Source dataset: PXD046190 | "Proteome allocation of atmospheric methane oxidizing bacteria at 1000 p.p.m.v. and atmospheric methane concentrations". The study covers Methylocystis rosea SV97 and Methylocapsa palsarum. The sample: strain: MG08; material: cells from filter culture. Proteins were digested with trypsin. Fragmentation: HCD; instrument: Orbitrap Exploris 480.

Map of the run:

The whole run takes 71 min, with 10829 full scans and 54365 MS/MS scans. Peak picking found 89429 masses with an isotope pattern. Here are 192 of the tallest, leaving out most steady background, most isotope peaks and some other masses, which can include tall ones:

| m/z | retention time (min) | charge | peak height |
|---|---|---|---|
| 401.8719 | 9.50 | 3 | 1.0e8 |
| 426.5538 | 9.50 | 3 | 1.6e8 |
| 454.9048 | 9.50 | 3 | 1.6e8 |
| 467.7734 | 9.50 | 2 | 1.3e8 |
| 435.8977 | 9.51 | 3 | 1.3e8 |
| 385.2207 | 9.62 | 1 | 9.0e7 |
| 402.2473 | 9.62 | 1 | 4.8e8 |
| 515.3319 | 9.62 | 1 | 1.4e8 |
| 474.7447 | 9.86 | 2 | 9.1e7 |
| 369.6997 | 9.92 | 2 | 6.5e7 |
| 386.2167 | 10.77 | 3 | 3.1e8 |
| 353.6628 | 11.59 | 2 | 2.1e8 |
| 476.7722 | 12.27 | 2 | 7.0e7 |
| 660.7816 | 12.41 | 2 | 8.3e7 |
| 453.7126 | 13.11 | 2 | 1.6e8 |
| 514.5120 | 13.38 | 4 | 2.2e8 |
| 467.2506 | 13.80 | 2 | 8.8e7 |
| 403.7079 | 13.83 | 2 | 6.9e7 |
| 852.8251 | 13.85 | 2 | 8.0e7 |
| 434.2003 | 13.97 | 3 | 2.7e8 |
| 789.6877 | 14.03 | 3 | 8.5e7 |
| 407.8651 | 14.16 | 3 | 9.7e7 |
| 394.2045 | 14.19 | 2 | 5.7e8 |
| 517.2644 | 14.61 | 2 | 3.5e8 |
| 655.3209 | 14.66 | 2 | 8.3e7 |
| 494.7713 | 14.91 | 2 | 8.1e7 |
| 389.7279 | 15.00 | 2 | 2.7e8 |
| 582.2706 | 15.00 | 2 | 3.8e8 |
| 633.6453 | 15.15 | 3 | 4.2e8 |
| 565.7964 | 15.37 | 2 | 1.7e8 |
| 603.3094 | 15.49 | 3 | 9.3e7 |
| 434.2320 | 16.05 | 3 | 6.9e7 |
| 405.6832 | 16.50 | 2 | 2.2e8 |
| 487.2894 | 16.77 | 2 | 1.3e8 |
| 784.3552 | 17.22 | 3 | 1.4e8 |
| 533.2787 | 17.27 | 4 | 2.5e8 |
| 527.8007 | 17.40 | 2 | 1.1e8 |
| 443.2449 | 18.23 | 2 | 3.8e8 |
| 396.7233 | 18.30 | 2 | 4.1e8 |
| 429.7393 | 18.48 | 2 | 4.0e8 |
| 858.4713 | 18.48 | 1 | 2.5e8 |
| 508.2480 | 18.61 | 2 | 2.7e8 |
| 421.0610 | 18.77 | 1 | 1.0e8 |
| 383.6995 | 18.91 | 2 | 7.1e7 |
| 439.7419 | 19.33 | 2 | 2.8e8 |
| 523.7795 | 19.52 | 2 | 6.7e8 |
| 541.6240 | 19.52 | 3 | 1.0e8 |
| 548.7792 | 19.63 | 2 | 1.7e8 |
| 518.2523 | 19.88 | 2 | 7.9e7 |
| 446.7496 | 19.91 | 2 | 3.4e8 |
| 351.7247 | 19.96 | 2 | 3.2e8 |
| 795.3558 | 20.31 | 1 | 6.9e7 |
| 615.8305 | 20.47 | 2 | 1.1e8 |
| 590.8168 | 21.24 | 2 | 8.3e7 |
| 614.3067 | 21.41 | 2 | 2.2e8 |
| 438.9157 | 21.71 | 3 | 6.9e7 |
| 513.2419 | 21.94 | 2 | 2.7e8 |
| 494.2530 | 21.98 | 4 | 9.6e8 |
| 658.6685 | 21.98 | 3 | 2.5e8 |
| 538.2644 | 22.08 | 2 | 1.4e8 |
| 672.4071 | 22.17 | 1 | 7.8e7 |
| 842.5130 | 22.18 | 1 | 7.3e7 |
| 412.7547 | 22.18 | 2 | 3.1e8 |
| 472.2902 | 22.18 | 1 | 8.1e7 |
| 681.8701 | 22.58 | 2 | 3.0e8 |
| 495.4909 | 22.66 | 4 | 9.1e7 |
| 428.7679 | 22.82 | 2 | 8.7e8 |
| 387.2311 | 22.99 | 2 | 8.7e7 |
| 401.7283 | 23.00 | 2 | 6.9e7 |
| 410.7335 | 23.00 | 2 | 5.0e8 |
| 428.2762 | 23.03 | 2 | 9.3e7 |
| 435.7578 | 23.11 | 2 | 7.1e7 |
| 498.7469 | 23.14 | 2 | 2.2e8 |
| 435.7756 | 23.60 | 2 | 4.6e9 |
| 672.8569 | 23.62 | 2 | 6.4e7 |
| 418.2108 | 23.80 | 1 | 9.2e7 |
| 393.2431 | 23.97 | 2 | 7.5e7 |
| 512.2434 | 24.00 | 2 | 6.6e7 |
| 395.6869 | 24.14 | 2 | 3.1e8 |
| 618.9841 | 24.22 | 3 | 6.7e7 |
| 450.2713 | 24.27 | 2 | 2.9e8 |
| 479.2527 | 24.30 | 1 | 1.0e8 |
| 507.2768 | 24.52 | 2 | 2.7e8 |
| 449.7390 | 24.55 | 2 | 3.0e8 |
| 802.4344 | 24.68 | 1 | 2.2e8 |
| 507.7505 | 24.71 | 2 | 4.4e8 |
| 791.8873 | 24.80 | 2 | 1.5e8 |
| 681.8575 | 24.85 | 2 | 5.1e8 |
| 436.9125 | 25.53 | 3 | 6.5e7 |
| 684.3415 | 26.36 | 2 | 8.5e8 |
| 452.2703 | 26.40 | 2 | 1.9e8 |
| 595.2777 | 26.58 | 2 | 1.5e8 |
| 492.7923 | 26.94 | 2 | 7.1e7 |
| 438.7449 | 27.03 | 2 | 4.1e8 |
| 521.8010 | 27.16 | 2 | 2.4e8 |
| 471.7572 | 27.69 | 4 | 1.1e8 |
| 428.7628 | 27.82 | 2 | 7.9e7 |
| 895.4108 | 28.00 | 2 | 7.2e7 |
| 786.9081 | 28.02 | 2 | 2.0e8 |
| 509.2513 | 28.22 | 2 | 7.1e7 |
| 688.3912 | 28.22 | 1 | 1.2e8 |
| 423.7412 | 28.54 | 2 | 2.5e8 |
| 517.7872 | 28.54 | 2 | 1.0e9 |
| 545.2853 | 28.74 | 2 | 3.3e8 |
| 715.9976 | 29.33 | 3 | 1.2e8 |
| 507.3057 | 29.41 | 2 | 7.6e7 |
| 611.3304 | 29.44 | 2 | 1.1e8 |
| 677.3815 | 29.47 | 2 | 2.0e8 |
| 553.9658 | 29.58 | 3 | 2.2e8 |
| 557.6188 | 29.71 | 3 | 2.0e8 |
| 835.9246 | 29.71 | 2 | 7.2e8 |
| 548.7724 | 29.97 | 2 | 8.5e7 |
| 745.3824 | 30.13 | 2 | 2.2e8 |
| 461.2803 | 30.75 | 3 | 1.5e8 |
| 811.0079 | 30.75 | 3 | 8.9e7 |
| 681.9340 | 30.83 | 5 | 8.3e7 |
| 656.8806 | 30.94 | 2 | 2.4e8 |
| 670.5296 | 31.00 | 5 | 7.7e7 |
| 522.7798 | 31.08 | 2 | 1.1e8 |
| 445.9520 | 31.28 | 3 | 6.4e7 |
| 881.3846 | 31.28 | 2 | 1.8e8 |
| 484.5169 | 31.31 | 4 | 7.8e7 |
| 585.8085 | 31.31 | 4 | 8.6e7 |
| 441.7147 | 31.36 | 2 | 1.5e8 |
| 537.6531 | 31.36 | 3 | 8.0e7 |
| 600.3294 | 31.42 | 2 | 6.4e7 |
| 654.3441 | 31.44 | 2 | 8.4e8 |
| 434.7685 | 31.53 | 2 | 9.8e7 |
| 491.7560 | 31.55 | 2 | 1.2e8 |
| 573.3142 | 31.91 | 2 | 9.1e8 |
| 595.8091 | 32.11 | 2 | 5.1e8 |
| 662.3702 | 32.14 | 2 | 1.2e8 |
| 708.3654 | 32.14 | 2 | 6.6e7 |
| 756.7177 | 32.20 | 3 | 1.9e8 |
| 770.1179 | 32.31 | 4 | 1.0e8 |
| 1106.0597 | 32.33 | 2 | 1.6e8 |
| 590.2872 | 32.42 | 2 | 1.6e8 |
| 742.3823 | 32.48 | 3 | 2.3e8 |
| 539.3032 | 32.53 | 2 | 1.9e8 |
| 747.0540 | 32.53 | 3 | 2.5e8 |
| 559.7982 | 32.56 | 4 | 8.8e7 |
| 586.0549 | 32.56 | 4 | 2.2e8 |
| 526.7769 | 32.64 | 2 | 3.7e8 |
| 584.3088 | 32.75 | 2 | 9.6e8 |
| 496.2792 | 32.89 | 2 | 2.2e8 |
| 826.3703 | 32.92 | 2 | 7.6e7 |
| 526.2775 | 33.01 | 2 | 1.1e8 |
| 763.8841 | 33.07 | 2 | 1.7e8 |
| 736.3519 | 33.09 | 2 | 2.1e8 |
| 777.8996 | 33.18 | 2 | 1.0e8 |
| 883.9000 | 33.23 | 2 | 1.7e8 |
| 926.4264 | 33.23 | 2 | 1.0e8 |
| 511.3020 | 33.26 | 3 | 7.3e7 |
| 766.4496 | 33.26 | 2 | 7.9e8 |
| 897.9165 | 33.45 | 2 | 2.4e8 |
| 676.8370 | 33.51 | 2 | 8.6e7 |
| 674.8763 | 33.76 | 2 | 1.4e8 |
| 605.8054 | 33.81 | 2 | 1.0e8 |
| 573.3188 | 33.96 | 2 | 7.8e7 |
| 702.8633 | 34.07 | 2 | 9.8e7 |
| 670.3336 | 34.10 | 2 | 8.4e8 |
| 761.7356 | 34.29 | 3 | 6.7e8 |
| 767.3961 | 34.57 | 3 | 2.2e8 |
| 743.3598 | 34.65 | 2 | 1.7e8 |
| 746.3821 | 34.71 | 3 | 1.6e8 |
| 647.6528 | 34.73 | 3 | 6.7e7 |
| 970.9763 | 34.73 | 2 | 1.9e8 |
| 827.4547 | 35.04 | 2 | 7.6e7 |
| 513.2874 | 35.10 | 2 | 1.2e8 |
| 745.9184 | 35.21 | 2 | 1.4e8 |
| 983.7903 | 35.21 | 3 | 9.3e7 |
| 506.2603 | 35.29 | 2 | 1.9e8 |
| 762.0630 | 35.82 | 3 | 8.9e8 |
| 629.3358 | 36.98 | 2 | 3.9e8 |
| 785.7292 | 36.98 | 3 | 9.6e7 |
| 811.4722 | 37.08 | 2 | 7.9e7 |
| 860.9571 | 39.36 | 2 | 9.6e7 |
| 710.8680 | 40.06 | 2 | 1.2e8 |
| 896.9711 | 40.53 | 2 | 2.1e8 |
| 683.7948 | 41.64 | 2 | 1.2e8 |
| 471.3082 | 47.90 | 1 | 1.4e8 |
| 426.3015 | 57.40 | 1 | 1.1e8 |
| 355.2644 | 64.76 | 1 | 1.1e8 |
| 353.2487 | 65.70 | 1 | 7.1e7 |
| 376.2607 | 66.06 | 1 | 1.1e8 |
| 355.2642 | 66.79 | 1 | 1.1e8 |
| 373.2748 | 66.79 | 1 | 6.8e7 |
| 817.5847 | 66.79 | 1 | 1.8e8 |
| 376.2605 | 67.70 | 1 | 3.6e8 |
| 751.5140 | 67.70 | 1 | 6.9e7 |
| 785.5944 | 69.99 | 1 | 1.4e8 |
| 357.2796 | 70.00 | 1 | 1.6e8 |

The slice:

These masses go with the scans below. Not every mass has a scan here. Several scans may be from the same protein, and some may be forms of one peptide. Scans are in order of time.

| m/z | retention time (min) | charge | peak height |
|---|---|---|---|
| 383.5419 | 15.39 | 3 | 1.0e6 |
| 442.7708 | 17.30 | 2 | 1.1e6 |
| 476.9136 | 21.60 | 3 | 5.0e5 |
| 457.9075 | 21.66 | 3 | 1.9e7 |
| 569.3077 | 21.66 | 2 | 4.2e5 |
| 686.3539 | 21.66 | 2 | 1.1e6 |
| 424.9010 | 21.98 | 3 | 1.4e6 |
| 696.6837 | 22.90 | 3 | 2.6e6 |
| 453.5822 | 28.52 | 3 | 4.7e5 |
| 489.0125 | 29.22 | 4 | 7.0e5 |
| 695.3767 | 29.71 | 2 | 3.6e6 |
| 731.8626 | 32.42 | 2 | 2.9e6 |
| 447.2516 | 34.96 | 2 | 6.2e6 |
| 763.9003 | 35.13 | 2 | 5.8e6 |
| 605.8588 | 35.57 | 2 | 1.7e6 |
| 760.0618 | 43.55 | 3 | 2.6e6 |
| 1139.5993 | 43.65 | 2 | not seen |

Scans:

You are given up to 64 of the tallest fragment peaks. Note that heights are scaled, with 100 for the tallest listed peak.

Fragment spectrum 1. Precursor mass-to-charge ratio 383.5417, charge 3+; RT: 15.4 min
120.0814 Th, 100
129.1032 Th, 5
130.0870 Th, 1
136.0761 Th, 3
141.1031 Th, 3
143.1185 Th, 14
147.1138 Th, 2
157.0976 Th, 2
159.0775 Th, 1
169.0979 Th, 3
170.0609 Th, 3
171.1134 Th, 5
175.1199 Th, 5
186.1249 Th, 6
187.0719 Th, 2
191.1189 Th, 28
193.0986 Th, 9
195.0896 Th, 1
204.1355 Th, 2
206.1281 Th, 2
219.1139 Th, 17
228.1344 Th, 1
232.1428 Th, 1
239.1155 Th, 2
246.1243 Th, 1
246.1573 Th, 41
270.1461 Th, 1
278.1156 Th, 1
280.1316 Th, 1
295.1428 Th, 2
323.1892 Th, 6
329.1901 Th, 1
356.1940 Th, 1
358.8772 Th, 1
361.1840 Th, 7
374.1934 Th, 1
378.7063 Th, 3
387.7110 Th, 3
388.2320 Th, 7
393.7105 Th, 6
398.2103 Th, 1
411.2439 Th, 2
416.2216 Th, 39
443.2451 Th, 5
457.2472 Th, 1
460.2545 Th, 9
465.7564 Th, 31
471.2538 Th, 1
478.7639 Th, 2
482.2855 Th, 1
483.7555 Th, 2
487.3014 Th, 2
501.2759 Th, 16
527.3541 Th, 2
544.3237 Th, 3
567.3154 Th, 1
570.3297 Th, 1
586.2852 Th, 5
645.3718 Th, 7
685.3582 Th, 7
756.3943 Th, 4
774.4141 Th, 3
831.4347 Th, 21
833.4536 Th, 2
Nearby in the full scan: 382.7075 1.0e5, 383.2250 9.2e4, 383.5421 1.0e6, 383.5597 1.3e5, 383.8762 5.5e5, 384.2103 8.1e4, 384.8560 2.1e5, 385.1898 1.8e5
Assignment: FAVGEK[+57.0215]VDAR, 0.90
Labelled peaks: 175.1199 y1, 246.1573 y2, 361.1840 y3, 460.2545 y4, 645.3718 y5, 323.1892 y5^2, 774.4141 y6, 387.7110 y6^2, 831.4347 y7, 416.2216 y7^2, 465.7564 y8^2, 501.2759 y9^2, 219.1139 b2, 378.7063 y6-H2O^2, 457.2472 y8-NH3^2, 191.1189 a2, 129.1032 internal-VG-CO, 143.1185 internal-AV-CO, 157.0976 internal-VG, 159.0775 internal-GE-CO, 171.1134 internal-AV, 187.0719 internal-GE, 228.1344 internal-AVG, 120.0814 immonium F

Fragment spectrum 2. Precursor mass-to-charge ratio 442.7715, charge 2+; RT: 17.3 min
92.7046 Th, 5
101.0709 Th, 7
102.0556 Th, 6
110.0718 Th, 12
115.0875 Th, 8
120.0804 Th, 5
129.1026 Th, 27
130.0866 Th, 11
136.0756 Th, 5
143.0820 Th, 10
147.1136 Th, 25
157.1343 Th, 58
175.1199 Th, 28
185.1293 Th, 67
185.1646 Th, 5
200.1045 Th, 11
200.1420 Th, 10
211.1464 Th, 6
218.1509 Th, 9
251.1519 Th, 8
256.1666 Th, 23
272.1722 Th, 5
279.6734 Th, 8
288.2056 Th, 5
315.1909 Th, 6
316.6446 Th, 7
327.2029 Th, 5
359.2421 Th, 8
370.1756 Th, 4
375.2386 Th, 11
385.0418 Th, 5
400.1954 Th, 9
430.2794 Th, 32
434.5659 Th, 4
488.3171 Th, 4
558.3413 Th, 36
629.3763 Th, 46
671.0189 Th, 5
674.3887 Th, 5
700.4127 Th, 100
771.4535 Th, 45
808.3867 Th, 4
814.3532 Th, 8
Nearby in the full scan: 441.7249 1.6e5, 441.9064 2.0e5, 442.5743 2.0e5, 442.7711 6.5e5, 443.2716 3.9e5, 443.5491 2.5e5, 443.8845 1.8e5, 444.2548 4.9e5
Assignment: LAAAQAALR, 0.99
Labelled peaks: 175.1199 y1, 288.2056 y2, 359.2421 y3, 430.2794 y4, 558.3413 y5, 279.6734 y5^2, 629.3763 y6, 315.1909 y6^2, 700.4127 y7, 771.4535 y8, 185.1293 b2, 256.1666 b3, 327.2029 b4, 157.1343 a2, 115.0875 internal-AA-CO, 143.0820 internal-AA, 200.1045 internal-AQ, 101.0709 immonium Q

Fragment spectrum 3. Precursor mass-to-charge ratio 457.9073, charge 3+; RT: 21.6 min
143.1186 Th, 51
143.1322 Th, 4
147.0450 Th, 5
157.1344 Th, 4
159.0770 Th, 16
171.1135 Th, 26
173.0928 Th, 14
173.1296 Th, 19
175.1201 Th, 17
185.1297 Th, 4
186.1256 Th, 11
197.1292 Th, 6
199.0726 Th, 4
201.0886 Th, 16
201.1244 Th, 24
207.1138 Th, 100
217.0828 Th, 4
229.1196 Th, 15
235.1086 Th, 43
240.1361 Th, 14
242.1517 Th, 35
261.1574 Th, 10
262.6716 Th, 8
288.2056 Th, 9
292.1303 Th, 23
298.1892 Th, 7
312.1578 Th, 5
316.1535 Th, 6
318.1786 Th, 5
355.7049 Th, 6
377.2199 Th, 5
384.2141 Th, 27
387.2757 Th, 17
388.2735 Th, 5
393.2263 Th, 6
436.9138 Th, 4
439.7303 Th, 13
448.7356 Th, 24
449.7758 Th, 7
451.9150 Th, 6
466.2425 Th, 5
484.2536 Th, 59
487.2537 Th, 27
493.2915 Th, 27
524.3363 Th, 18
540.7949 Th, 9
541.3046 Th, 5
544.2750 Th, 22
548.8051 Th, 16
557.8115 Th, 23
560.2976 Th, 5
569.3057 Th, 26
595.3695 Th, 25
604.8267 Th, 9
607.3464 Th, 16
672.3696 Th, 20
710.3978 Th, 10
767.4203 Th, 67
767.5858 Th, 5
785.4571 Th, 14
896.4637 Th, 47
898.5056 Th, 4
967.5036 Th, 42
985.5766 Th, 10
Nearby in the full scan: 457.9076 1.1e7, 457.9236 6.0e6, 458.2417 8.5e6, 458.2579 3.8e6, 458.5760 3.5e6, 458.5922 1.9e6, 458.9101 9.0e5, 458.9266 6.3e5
Assignment: YAGLAEGDAHVIR, 0.99
Labelled peaks: 175.1201 y1, 288.2056 y2, 387.2757 y3, 524.3363 y4, 262.6716 y4^2, 595.3695 y5, 298.1892 y5^2, 710.3978 y6, 355.7049 y6^2, 767.4203 y7, 384.2141 y7^2, 896.4637 y8, 448.7356 y8^2, 967.5036 y9, 484.2536 y9^2, 540.7949 y10^2, 569.3057 y11^2, 604.8267 y12^2, 235.1086 b2, 292.1303 b3, 439.7303 y8-H2O^2, 560.2976 y11-H2O^2, 207.1138 a2, 143.1186 internal-GL-CO, 157.1344 internal-LA-CO, 171.1135 internal-GL, 173.0928 internal-AE-CO, 185.1297 internal-LA, 201.0886 internal-AE, 242.1517 internal-AGL

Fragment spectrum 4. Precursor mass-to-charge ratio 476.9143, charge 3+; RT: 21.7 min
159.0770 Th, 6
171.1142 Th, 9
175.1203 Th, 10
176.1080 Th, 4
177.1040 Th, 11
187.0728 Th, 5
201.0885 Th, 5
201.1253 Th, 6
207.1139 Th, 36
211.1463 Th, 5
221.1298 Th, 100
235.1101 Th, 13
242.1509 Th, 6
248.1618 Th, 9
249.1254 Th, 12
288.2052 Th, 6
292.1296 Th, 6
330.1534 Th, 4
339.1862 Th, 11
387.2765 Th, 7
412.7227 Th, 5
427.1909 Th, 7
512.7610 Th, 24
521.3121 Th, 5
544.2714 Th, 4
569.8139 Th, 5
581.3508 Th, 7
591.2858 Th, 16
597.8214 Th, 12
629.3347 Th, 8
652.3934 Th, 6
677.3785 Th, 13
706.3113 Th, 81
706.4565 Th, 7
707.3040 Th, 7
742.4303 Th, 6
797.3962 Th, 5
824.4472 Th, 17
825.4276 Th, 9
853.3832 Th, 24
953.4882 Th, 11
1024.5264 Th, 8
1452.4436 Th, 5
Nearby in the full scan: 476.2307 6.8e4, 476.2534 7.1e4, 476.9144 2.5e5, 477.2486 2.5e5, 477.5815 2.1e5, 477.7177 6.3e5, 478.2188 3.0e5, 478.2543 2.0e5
Relative to scan 3, this peptide measures about 57.02 Da heavier. The peaks in common include that scan's b2, b3, y1, y2 and y3. Moved by the same mass, divided by the ion's charge: that scan's y4 to 581.3508, y5 to 652.3934, y7 to 824.4472, y7^2 to 412.7227, y8 to 953.4882.
Assignment: YAGLAEGDAH[+57.0215]VIR, 0.90
Labelled peaks: 175.1203 y1, 288.2052 y2, 387.2765 y3, 581.3508 y4, 652.3934 y5, 824.4472 y7, 412.7227 y7^2, 953.4882 y8, 1024.5264 y9, 512.7610 y9^2, 597.8214 y11^2, 235.1101 b2, 292.1296 b3, 207.1139 a2, 242.1509 internal-AGL

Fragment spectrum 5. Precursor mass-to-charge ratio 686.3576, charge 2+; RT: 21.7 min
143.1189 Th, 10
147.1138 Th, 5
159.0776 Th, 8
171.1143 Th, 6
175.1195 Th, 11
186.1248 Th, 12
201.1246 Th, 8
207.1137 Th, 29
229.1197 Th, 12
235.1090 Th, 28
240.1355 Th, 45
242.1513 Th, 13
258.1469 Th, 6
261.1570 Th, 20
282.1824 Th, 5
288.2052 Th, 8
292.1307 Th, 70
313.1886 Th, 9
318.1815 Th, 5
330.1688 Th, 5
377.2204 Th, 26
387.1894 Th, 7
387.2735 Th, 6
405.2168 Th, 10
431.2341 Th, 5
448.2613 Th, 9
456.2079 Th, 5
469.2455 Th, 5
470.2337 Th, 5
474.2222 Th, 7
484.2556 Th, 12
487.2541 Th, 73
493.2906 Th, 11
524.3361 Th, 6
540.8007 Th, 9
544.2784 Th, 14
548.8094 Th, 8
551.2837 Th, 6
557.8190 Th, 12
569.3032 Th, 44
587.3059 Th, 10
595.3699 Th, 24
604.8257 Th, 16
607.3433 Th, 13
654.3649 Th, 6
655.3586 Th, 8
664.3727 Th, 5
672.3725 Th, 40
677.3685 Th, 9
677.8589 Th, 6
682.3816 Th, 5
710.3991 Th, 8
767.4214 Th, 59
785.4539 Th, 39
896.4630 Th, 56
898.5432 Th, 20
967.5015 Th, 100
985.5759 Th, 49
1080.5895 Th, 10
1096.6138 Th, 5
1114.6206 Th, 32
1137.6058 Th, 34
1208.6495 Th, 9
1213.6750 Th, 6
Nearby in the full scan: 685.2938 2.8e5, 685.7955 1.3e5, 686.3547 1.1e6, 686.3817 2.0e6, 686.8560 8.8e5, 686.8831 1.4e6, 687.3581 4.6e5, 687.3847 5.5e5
The same neutral mass as scan 3, in a different charge state and at about the same time. Recurring here: scan 3's y6, y7, y8, y9, y9^2, y10^2, y11^2 and y12^2.
Assignment: YAGLAEGDAHVIR, 0.99
Labelled peaks: 175.1195 y1, 288.2052 y2, 387.2735 y3, 524.3361 y4, 595.3699 y5, 710.3991 y6, 767.4214 y7, 896.4630 y8, 967.5015 y9, 484.2556 y9^2, 1080.5895 y10, 540.8007 y10^2, 1137.6058 y11, 569.3032 y11^2, 1208.6495 y12, 604.8257 y12^2, 235.1090 b2, 292.1307 b3, 405.2168 b4, 207.1137 a2, 377.2204 a4, 143.1189 internal-GL-CO, 171.1143 internal-GL, 242.1513 internal-AGL, 313.1886 internal-AGLA

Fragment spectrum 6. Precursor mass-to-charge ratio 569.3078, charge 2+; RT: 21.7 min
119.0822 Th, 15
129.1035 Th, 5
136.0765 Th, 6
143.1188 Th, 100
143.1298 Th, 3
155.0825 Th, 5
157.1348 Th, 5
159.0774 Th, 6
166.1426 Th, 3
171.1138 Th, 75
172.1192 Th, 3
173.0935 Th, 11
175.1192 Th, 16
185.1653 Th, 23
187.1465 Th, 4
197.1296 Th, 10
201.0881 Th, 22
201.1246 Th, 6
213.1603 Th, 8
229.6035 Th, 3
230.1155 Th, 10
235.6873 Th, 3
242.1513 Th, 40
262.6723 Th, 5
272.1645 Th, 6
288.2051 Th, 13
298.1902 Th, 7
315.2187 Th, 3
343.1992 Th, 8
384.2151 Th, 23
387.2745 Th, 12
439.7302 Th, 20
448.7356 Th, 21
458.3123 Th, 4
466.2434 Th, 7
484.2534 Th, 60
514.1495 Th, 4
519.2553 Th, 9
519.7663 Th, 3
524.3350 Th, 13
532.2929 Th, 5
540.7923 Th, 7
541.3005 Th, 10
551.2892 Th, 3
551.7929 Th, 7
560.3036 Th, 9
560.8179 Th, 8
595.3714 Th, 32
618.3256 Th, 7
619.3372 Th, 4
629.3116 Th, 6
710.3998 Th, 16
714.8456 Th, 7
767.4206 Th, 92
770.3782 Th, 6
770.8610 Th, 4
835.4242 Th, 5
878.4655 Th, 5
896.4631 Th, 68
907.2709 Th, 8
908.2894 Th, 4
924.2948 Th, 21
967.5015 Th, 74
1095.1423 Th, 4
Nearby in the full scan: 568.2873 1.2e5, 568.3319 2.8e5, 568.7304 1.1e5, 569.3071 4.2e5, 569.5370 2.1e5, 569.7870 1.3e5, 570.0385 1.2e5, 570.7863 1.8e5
Relative to scan 3, this peptide measures about 234.10 Da lighter. The two peak together, so the shorter may have broken off the longer in the ion source. Shared peaks include that scan's y6, y7, y7^2, y8, y8^2, y9, y9^2 and y10^2.
Assignment: GLAEGDAHVIR, 0.99
Labelled peaks: 175.1192 y1, 288.2051 y2, 387.2745 y3, 524.3350 y4, 595.3714 y5, 298.1902 y5^2, 710.3998 y6, 767.4206 y7, 384.2151 y7^2, 896.4631 y8, 448.7356 y8^2, 967.5015 y9, 484.2534 y9^2, 540.7923 y10^2, 171.1138 b2, 242.1513 b3, 439.7302 y8-H2O^2, 143.1188 a2, 560.3036 p-H2O^2, 173.0935 internal-AE-CO, 185.1653 internal-VI-CO, 201.0881 internal-AE, 213.1603 internal-VI, 172.1192 b2 M+1

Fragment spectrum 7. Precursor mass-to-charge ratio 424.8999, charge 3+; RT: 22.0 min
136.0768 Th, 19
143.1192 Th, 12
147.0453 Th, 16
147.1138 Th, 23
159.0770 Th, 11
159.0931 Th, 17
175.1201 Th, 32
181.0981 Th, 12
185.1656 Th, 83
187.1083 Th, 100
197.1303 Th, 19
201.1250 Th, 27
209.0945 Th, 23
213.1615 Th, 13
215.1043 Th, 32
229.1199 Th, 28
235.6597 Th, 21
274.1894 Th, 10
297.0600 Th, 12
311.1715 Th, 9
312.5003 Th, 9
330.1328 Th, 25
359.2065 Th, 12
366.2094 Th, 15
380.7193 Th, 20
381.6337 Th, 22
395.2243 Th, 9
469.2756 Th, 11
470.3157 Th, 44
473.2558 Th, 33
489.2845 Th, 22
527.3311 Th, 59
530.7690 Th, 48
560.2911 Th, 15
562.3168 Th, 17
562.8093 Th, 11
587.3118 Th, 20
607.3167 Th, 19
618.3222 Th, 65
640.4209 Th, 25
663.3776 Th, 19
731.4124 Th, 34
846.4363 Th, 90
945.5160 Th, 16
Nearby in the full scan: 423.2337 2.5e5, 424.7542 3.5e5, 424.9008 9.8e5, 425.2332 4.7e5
Assignment: VLDVDIEK[+57.0215]ER, 0.50 / VLDVDIEKE[+57.0215]R, 0.20 / other, 0.30
Labelled peaks (best match): 175.1201 y1, 489.2845 y3, 618.3222 y4, 731.4124 y5, 366.2094 y5^2, 846.4363 y6, 945.5160 y7, 473.2558 y7^2, 530.7690 y8^2, 587.3118 y9^2, 213.1615 b2, 185.1656 a2, 330.1328 internal-DVD

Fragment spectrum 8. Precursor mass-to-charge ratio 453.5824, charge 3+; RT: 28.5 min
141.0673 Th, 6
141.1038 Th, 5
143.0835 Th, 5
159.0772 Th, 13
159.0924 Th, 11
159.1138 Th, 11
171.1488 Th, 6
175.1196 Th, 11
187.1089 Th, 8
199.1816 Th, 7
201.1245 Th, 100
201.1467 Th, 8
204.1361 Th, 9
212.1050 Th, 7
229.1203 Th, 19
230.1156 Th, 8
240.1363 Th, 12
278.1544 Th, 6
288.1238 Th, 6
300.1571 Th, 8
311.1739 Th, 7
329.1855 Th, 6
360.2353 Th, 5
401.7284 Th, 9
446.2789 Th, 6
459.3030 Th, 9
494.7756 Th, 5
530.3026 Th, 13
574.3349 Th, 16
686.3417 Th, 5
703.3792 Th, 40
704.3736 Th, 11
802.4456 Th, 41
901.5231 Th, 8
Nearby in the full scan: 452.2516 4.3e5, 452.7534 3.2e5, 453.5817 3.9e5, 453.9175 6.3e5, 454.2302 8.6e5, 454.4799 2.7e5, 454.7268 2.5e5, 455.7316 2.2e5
Assignment: DLAASVVEDVK[+57.0215]R, 0.90
Labelled peaks: 175.1196 y1, 360.2353 y2, 459.3030 y3, 574.3349 y4, 703.3792 y5, 802.4456 y6, 401.7284 y6^2, 901.5231 y7, 494.7756 y8^2, 530.3026 y9^2, 229.1203 b2, 300.1571 b3, 686.3417 y5-NH3, 201.1245 a2, 141.0673 internal-AS-H2O, 143.0835 internal-AA, 159.0772 internal-AS, 159.1138 internal-SV-CO, 187.1089 internal-SV, 212.1050 internal-AAS-H2O, 230.1156 internal-AAS, 329.1855 internal-AASV

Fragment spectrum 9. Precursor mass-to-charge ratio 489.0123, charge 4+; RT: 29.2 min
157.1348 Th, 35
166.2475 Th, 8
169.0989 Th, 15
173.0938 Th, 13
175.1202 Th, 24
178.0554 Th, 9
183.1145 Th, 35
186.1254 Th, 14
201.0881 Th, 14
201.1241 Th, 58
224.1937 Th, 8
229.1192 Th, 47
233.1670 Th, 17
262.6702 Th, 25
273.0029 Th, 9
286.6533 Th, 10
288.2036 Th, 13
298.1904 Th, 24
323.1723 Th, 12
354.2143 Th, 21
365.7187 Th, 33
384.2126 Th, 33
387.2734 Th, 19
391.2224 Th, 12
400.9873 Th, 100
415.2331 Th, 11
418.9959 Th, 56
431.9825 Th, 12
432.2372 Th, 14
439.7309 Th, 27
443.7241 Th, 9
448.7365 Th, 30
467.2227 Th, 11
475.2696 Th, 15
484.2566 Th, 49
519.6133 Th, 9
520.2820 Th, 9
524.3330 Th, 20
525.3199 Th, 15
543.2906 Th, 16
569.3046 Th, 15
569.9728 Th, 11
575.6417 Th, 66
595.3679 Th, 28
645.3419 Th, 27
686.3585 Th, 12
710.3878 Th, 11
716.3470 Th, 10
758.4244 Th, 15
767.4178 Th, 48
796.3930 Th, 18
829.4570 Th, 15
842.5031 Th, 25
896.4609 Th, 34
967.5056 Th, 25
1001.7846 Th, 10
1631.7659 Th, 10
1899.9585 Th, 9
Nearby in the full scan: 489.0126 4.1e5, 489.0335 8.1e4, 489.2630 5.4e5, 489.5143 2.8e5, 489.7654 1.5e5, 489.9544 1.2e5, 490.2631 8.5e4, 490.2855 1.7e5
Against scan 4, the neutral mass is about 524.30 Da heavier. Shared peaks include scan 4's y1, y2 and y3.
Assignment: LDPAK[+57.0215]YAGLAEGDAHVIR, 0.80 / other, 0.20
Labelled peaks: 175.1202 y1, 288.2036 y2, 387.2734 y3, 524.3330 y4, 262.6702 y4^2, 595.3679 y5, 298.1904 y5^2, 710.3878 y6, 767.4178 y7, 384.2126 y7^2, 896.4609 y8, 448.7365 y8^2, 967.5056 y9, 484.2566 y9^2, 323.1723 y9^3, 569.3046 y11^2, 686.3585 y13^2, 519.6133 y14^3, 543.2906 y15^3, 575.6417 y16^3, 431.9825 y16^4, 229.1192 b2, 439.7309 y8-H2O^2, 520.2820 b10-H2O^2, 201.1241 a2, 169.0989 internal-PA, 173.0938 internal-AE-CO, 201.0881 internal-AE, 354.2143 internal-PAK[+57.0215], 645.3419 internal-PAK[+57.0215]YAG, 432.2372 y16^4 M+1

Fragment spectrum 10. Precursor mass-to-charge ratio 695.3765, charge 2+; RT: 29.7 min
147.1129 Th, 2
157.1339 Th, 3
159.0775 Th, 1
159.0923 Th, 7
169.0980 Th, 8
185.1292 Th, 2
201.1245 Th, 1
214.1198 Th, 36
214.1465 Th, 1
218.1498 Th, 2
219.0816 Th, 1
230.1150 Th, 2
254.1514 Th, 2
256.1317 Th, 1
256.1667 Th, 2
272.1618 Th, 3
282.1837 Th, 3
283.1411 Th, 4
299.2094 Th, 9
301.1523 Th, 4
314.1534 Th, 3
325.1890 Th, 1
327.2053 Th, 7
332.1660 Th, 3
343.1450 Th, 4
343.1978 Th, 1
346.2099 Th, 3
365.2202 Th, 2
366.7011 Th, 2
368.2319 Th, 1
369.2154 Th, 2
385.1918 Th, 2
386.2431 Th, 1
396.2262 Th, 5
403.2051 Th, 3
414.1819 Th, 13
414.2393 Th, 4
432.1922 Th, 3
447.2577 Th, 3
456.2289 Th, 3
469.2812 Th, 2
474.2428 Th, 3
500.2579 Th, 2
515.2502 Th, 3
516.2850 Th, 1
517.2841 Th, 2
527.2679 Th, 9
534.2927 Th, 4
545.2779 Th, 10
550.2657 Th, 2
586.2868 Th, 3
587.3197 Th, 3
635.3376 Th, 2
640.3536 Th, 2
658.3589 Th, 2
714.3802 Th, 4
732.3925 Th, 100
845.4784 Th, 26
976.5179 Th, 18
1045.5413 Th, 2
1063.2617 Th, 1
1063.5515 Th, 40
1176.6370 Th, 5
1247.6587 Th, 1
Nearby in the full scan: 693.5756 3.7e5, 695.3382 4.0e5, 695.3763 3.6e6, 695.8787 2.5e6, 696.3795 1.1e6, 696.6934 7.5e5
Assignment: AAALSMIPTSTGAAK, 0.99
Labelled peaks: 147.1129 y1, 218.1498 y2, 346.2099 y4, 447.2577 y5, 534.2927 y6, 635.3376 y7, 732.3925 y8, 366.7011 y8^2, 845.4784 y9, 976.5179 y10, 1063.5515 y11, 1176.6370 y12, 1247.6587 y13, 214.1198 b3, 327.2053 b4, 414.2393 b5, 545.2779 b6, 658.3589 b7, 201.1245 y2-NH3, 272.1618 y3-NH3, 516.2850 y6-H2O, 714.3802 y8-H2O, 1045.5413 y11-H2O, 396.2262 b5-H2O, 527.2679 b6-H2O, 640.3536 b7-H2O, 299.2094 a4, 386.2431 a5, 517.2841 a6, 157.1339 internal-AL-CO, 159.0775 internal-TG, 185.1292 internal-AL, 219.0816 internal-SM, 230.1150 internal-TGA, 256.1667 internal-AAL, 301.1523 internal-TGAA, 314.1534 internal-LSM-H2O, 332.1660 internal-LSM, 343.1978 internal-AALS, 403.2051 internal-ALSM, 515.2502 internal-PTSTGA

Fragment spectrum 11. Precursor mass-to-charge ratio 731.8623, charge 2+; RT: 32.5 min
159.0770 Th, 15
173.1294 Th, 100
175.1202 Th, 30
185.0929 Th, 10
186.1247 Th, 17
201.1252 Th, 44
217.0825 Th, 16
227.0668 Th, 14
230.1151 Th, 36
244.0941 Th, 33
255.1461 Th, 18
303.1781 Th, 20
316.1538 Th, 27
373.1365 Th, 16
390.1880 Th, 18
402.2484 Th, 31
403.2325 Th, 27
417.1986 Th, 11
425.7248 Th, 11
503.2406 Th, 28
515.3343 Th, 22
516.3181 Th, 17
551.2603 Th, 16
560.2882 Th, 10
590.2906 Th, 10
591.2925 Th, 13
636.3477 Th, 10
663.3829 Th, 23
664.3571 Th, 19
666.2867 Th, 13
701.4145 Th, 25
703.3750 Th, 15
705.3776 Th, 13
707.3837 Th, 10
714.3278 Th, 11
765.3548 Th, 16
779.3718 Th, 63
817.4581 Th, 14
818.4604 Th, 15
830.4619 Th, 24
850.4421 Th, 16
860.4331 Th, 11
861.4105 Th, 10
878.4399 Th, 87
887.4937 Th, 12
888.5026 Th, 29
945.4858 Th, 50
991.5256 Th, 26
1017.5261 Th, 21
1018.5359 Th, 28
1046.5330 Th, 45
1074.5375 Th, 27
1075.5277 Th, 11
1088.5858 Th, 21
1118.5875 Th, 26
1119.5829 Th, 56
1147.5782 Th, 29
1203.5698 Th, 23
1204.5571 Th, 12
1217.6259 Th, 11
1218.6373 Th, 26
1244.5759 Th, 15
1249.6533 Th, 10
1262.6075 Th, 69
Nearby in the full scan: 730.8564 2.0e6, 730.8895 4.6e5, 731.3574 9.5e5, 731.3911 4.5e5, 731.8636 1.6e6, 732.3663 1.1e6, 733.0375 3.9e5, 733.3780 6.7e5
Assignment: SLDTTDEWIVQR, 0.90
Labelled peaks: 175.1202 y1, 303.1781 y2, 402.2484 y3, 515.3343 y4, 701.4145 y5, 830.4619 y6, 945.4858 y7, 1046.5330 y8, 1147.5782 y9, 1262.6075 y10, 201.1252 b2, 316.1538 b3, 417.1986 b4, 173.1294 a2

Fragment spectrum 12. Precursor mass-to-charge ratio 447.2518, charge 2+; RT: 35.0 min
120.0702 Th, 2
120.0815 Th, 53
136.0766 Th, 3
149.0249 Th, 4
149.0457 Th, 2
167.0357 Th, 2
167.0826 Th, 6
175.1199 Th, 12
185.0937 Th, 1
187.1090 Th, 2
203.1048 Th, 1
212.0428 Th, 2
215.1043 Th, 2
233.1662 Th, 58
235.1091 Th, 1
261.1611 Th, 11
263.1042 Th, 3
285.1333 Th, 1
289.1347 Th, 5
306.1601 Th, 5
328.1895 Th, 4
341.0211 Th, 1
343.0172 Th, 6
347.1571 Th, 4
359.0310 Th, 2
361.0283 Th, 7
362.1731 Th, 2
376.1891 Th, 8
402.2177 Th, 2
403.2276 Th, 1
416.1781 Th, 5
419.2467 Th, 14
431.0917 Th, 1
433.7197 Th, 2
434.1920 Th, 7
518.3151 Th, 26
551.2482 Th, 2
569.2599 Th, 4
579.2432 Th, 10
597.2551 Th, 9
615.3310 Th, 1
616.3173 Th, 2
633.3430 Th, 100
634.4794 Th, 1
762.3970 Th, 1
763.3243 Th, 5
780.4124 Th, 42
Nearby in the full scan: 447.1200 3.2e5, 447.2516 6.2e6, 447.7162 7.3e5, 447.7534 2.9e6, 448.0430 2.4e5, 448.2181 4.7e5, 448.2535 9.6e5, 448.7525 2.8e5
Assignment: LFDVLMR, 0.99
Labelled peaks: 175.1199 y1, 306.1601 y2, 419.2467 y3, 518.3151 y4, 633.3430 y5, 780.4124 y6, 261.1611 b2, 376.1891 b3, 289.1347 y2-NH3, 402.2177 y3-NH3, 615.3310 y5-H2O, 616.3173 y5-NH3, 762.3970 y6-H2O, 233.1662 a2, 187.1090 internal-DV-CO, 215.1043 internal-DV, 235.1091 internal-FD-CO, 263.1042 internal-FD, 328.1895 internal-DVL, 362.1731 internal-FDV, 120.0815 immonium F

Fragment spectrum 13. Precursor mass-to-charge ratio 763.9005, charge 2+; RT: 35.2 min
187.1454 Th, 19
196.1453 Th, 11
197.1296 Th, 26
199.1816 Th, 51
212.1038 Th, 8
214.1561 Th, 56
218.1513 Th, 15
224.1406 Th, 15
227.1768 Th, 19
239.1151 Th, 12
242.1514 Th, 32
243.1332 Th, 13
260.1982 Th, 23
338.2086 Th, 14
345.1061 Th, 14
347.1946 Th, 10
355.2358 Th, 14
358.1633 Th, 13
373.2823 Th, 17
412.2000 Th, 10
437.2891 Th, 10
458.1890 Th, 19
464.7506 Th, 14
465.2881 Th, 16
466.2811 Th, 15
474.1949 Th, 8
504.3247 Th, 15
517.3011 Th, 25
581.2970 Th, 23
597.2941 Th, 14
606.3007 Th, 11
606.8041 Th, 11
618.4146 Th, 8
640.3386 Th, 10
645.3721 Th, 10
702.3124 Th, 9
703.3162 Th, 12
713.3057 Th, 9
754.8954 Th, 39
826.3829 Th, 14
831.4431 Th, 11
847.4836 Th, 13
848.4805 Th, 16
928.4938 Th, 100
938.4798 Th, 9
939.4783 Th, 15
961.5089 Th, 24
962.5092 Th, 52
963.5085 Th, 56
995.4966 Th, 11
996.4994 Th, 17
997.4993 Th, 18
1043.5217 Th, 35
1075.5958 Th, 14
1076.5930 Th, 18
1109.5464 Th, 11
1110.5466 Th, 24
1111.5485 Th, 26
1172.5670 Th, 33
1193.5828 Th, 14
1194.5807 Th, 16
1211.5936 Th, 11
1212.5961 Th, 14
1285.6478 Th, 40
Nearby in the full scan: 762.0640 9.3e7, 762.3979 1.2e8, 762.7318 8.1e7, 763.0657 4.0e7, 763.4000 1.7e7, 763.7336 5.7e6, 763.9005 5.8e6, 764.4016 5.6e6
Assignment: QLLEDPWQGIEAK, 0.99
Labelled peaks: 218.1513 y2, 347.1946 y3, 517.3011 y5, 831.4431 y7, 928.4938 y8, 464.7506 y8^2, 1043.5217 y9, 1172.5670 y10, 1285.6478 y11, 242.1514 b2, 355.2358 b3, 224.1406 b2-H2O, 338.2086 b3-NH3, 581.2970 b5-H2O, 214.1561 a2, 754.8954 p-H2O^2, 358.1633 internal-LED, 412.2000 internal-PWQ

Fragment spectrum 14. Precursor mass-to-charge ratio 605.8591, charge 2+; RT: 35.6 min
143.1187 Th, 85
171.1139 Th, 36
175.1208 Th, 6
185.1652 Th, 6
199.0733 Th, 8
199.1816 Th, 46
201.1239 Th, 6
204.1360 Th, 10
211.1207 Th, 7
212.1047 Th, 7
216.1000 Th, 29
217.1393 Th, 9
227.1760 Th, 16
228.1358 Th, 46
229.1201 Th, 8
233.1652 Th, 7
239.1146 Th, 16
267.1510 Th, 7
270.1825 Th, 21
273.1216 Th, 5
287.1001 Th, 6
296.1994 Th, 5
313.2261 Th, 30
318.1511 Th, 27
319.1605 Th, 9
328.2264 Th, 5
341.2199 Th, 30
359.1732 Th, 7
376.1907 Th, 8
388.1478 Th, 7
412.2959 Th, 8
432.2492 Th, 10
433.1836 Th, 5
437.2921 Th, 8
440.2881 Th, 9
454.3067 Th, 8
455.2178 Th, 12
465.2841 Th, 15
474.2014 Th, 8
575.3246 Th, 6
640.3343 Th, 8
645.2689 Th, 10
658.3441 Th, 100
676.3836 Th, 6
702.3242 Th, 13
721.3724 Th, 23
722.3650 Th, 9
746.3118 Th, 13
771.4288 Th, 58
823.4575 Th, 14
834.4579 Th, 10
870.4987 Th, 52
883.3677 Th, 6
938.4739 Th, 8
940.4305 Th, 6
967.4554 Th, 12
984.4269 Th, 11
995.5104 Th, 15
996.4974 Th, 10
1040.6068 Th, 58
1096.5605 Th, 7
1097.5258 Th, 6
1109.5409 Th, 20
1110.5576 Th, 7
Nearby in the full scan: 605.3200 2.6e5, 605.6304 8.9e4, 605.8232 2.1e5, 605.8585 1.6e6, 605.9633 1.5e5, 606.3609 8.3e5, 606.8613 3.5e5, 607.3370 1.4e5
Assignment: AVGLVLPELN[+0.9840]GK, 0.98
Labelled peaks: 204.1360 y2, 319.1605 y3, 432.2492 y4, 658.3441 y6, 771.4288 y7, 870.4987 y8, 1040.6068 y10, 171.1139 b2, 228.1358 b3, 341.2199 b4, 440.2881 b5, 640.3343 y6-H2O, 143.1187 a2, 313.2261 a4, 412.2959 a5, 201.1239 internal-LN[+0.9840]-CO, 229.1201 internal-LN[+0.9840], 270.1825 internal-VGL, 455.2178 internal-PELN[+0.9840]

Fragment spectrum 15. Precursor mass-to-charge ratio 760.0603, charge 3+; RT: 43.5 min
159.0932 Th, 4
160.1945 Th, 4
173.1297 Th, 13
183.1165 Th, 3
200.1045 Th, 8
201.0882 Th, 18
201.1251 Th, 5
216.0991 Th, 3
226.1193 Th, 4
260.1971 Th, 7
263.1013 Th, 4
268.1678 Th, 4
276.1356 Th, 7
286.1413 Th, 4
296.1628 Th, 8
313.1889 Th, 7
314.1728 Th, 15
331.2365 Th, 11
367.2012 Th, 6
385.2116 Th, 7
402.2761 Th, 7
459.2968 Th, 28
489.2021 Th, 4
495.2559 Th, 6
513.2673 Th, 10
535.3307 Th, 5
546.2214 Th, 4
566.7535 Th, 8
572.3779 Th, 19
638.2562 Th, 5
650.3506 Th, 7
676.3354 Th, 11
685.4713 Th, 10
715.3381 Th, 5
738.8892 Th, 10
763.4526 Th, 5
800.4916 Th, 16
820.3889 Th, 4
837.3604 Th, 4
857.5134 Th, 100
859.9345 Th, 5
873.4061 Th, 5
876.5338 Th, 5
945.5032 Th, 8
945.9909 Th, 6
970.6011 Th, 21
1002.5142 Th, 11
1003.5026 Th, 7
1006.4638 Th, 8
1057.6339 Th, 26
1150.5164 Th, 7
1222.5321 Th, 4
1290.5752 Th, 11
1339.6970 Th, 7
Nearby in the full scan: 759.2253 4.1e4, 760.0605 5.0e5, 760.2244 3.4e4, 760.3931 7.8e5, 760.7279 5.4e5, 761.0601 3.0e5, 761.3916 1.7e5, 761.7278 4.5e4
Assignment: EAIAQYGSADSGASLGDILGAALK, 0.99
Labelled peaks: 260.1971 y2, 331.2365 y3, 402.2761 y4, 459.2968 y5, 572.3779 y6, 685.4713 y7, 800.4916 y8, 857.5134 y9, 970.6011 y10, 1057.6339 y11, 201.0882 b2, 314.1728 b3, 385.2116 b4, 513.2673 b5, 676.3354 b6, 820.3889 b8, 1006.4638 b10, 1150.5164 b12, 296.1628 b3-H2O, 367.2012 b4-H2O, 495.2559 b5-H2O, 715.3381 b7-H2O, 873.4061 b9-H2O, 1290.5752 b14-H2O, 173.1297 internal-SL-CO, 200.1045 internal-AQ, 201.1251 internal-SL, 216.0991 internal-GSA, 286.1413 internal-LGD, 313.1889 internal-IAQ

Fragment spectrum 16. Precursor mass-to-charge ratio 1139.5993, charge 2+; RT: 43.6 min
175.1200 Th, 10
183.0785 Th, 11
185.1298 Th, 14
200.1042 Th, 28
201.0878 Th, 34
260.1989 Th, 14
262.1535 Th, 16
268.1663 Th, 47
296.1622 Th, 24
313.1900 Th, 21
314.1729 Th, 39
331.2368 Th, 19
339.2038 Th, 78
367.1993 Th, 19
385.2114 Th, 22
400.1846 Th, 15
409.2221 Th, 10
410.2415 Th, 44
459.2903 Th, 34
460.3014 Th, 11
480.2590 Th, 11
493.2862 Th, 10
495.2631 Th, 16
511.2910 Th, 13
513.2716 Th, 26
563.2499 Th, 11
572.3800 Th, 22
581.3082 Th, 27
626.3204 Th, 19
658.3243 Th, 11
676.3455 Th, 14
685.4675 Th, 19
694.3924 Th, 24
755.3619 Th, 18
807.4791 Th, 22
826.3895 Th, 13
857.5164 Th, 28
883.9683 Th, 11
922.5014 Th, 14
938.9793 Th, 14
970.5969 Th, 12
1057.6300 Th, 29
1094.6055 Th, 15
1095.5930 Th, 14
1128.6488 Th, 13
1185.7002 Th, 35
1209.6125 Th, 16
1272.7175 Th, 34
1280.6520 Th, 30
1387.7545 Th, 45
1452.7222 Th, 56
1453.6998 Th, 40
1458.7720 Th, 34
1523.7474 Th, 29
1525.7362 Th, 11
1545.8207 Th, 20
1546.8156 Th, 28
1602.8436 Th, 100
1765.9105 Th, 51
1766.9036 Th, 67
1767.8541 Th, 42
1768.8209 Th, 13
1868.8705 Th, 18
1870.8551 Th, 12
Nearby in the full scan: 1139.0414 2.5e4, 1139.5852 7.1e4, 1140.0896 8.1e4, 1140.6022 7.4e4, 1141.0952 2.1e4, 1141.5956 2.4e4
Same neutral mass as scan 15, at another charge and at about the same time. Recurring here: scan 15's y2, y3, y5, y6, y7, y9, y10 and y11.
Assignment: EAIAQYGSADSGASLGDILGAALK, 0.90
Labelled peaks: 260.1989 y2, 331.2368 y3, 459.2903 y5, 572.3800 y6, 685.4675 y7, 857.5164 y9, 970.5969 y10, 1057.6300 y11, 1185.7002 y13, 1272.7175 y14, 1387.7545 y15, 1458.7720 y16, 1545.8207 y17, 1602.8436 y18, 1765.9105 y19, 201.0878 b2, 314.1729 b3, 385.2114 b4, 513.2716 b5, 938.9793 y20-NH3^2, 183.0785 b2-H2O, 296.1622 b3-H2O, 367.1993 b4-H2O, 495.2631 b5-H2O, 658.3243 b6-H2O, 185.1298 internal-AI, 200.1042 internal-AQ, 313.1900 internal-IAQ, 1546.8156 y17 M+1, 1766.9036 y19 M+1

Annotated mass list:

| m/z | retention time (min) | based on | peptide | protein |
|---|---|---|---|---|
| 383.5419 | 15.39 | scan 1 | FAVGEK[+57.0215]VDAR | 30S ribosomal protein S1 (A0A1I3Y6V7) |
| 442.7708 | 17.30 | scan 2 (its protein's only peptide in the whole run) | LAAAQAALR | Pyruvate, phosphate dikinase (A0A1I3WRX4) (rests on one peptide) |
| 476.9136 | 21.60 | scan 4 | YAGLAEGDAH[+57.0215]VIR | Carbonic anhydrase (A0A1I3Y7A1) |
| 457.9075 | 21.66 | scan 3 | YAGLAEGDAHVIR | Carbonic anhydrase (A0A1I3Y7A1) |
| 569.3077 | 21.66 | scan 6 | GLAEGDAHVIR | Carbonic anhydrase (A0A1I3Y7A1) |
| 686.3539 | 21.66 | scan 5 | YAGLAEGDAHVIR | Carbonic anhydrase (A0A1I3Y7A1) |
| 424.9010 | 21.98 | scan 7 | VLDVDIEK[+57.0215]ER (uncertain) | 30S ribosomal protein S1 (A0A1I3Y6V7), if the peptide is right |
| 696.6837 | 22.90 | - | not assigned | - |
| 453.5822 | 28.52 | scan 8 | DLAASVVEDVK[+57.0215]R | Carbonic anhydrase (A0A1I3Y7A1) |
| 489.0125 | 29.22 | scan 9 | LDPAK[+57.0215]YAGLAEGDAHVIR (uncertain) | Carbonic anhydrase (A0A1I3Y7A1), if the peptide is right |
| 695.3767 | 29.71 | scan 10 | AAALSMIPTSTGAAK | gap |
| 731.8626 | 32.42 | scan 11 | SLDTTDEWIVQR | fabH |
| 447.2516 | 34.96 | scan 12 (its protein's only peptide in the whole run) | LFDVLMR | Regulatory protein, tetR family (A0A1I3Z2I8) (rests on one peptide) |
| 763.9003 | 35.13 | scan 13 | QLLEDPWQGIEAK | 30S ribosomal protein S1 (A0A1I3Y6V7) |
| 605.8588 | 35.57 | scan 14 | AVGLVLPELN[+0.9840]GK | gap |
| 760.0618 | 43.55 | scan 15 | EAIAQYGSADSGASLGDILGAALK | 30S ribosomal protein S1 (A0A1I3Y6V7) |
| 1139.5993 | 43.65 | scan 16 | EAIAQYGSADSGASLGDILGAALK | 30S ribosomal protein S1 (A0A1I3Y6V7) |

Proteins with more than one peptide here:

- Scans 1, 13, 15 and 16: 3 peptides of 30S ribosomal protein S1 (SAMN05444581_10513, A0A1I3Y6V7). These scans cover residues 270-282, 521-530 and 555-578 of its 592 residues. Scan 7 may belong here too.
- Scans 3, 4, 5, 6 and 8: 3 peptides of Carbonic anhydrase (SAMN05444581_10523, A0A1I3Y7A1). These scans cover residues 54-66 and 150-161 of its 200 residues. Scan 9 may belong here too.
- Scans 10 and 14: 2 peptides of Glyceraldehyde-3-phosphate dehydrogenase (gap, A0ABX6ELL7, Methylocystis rosea). These scans cover residues 201-227 of its 335 residues.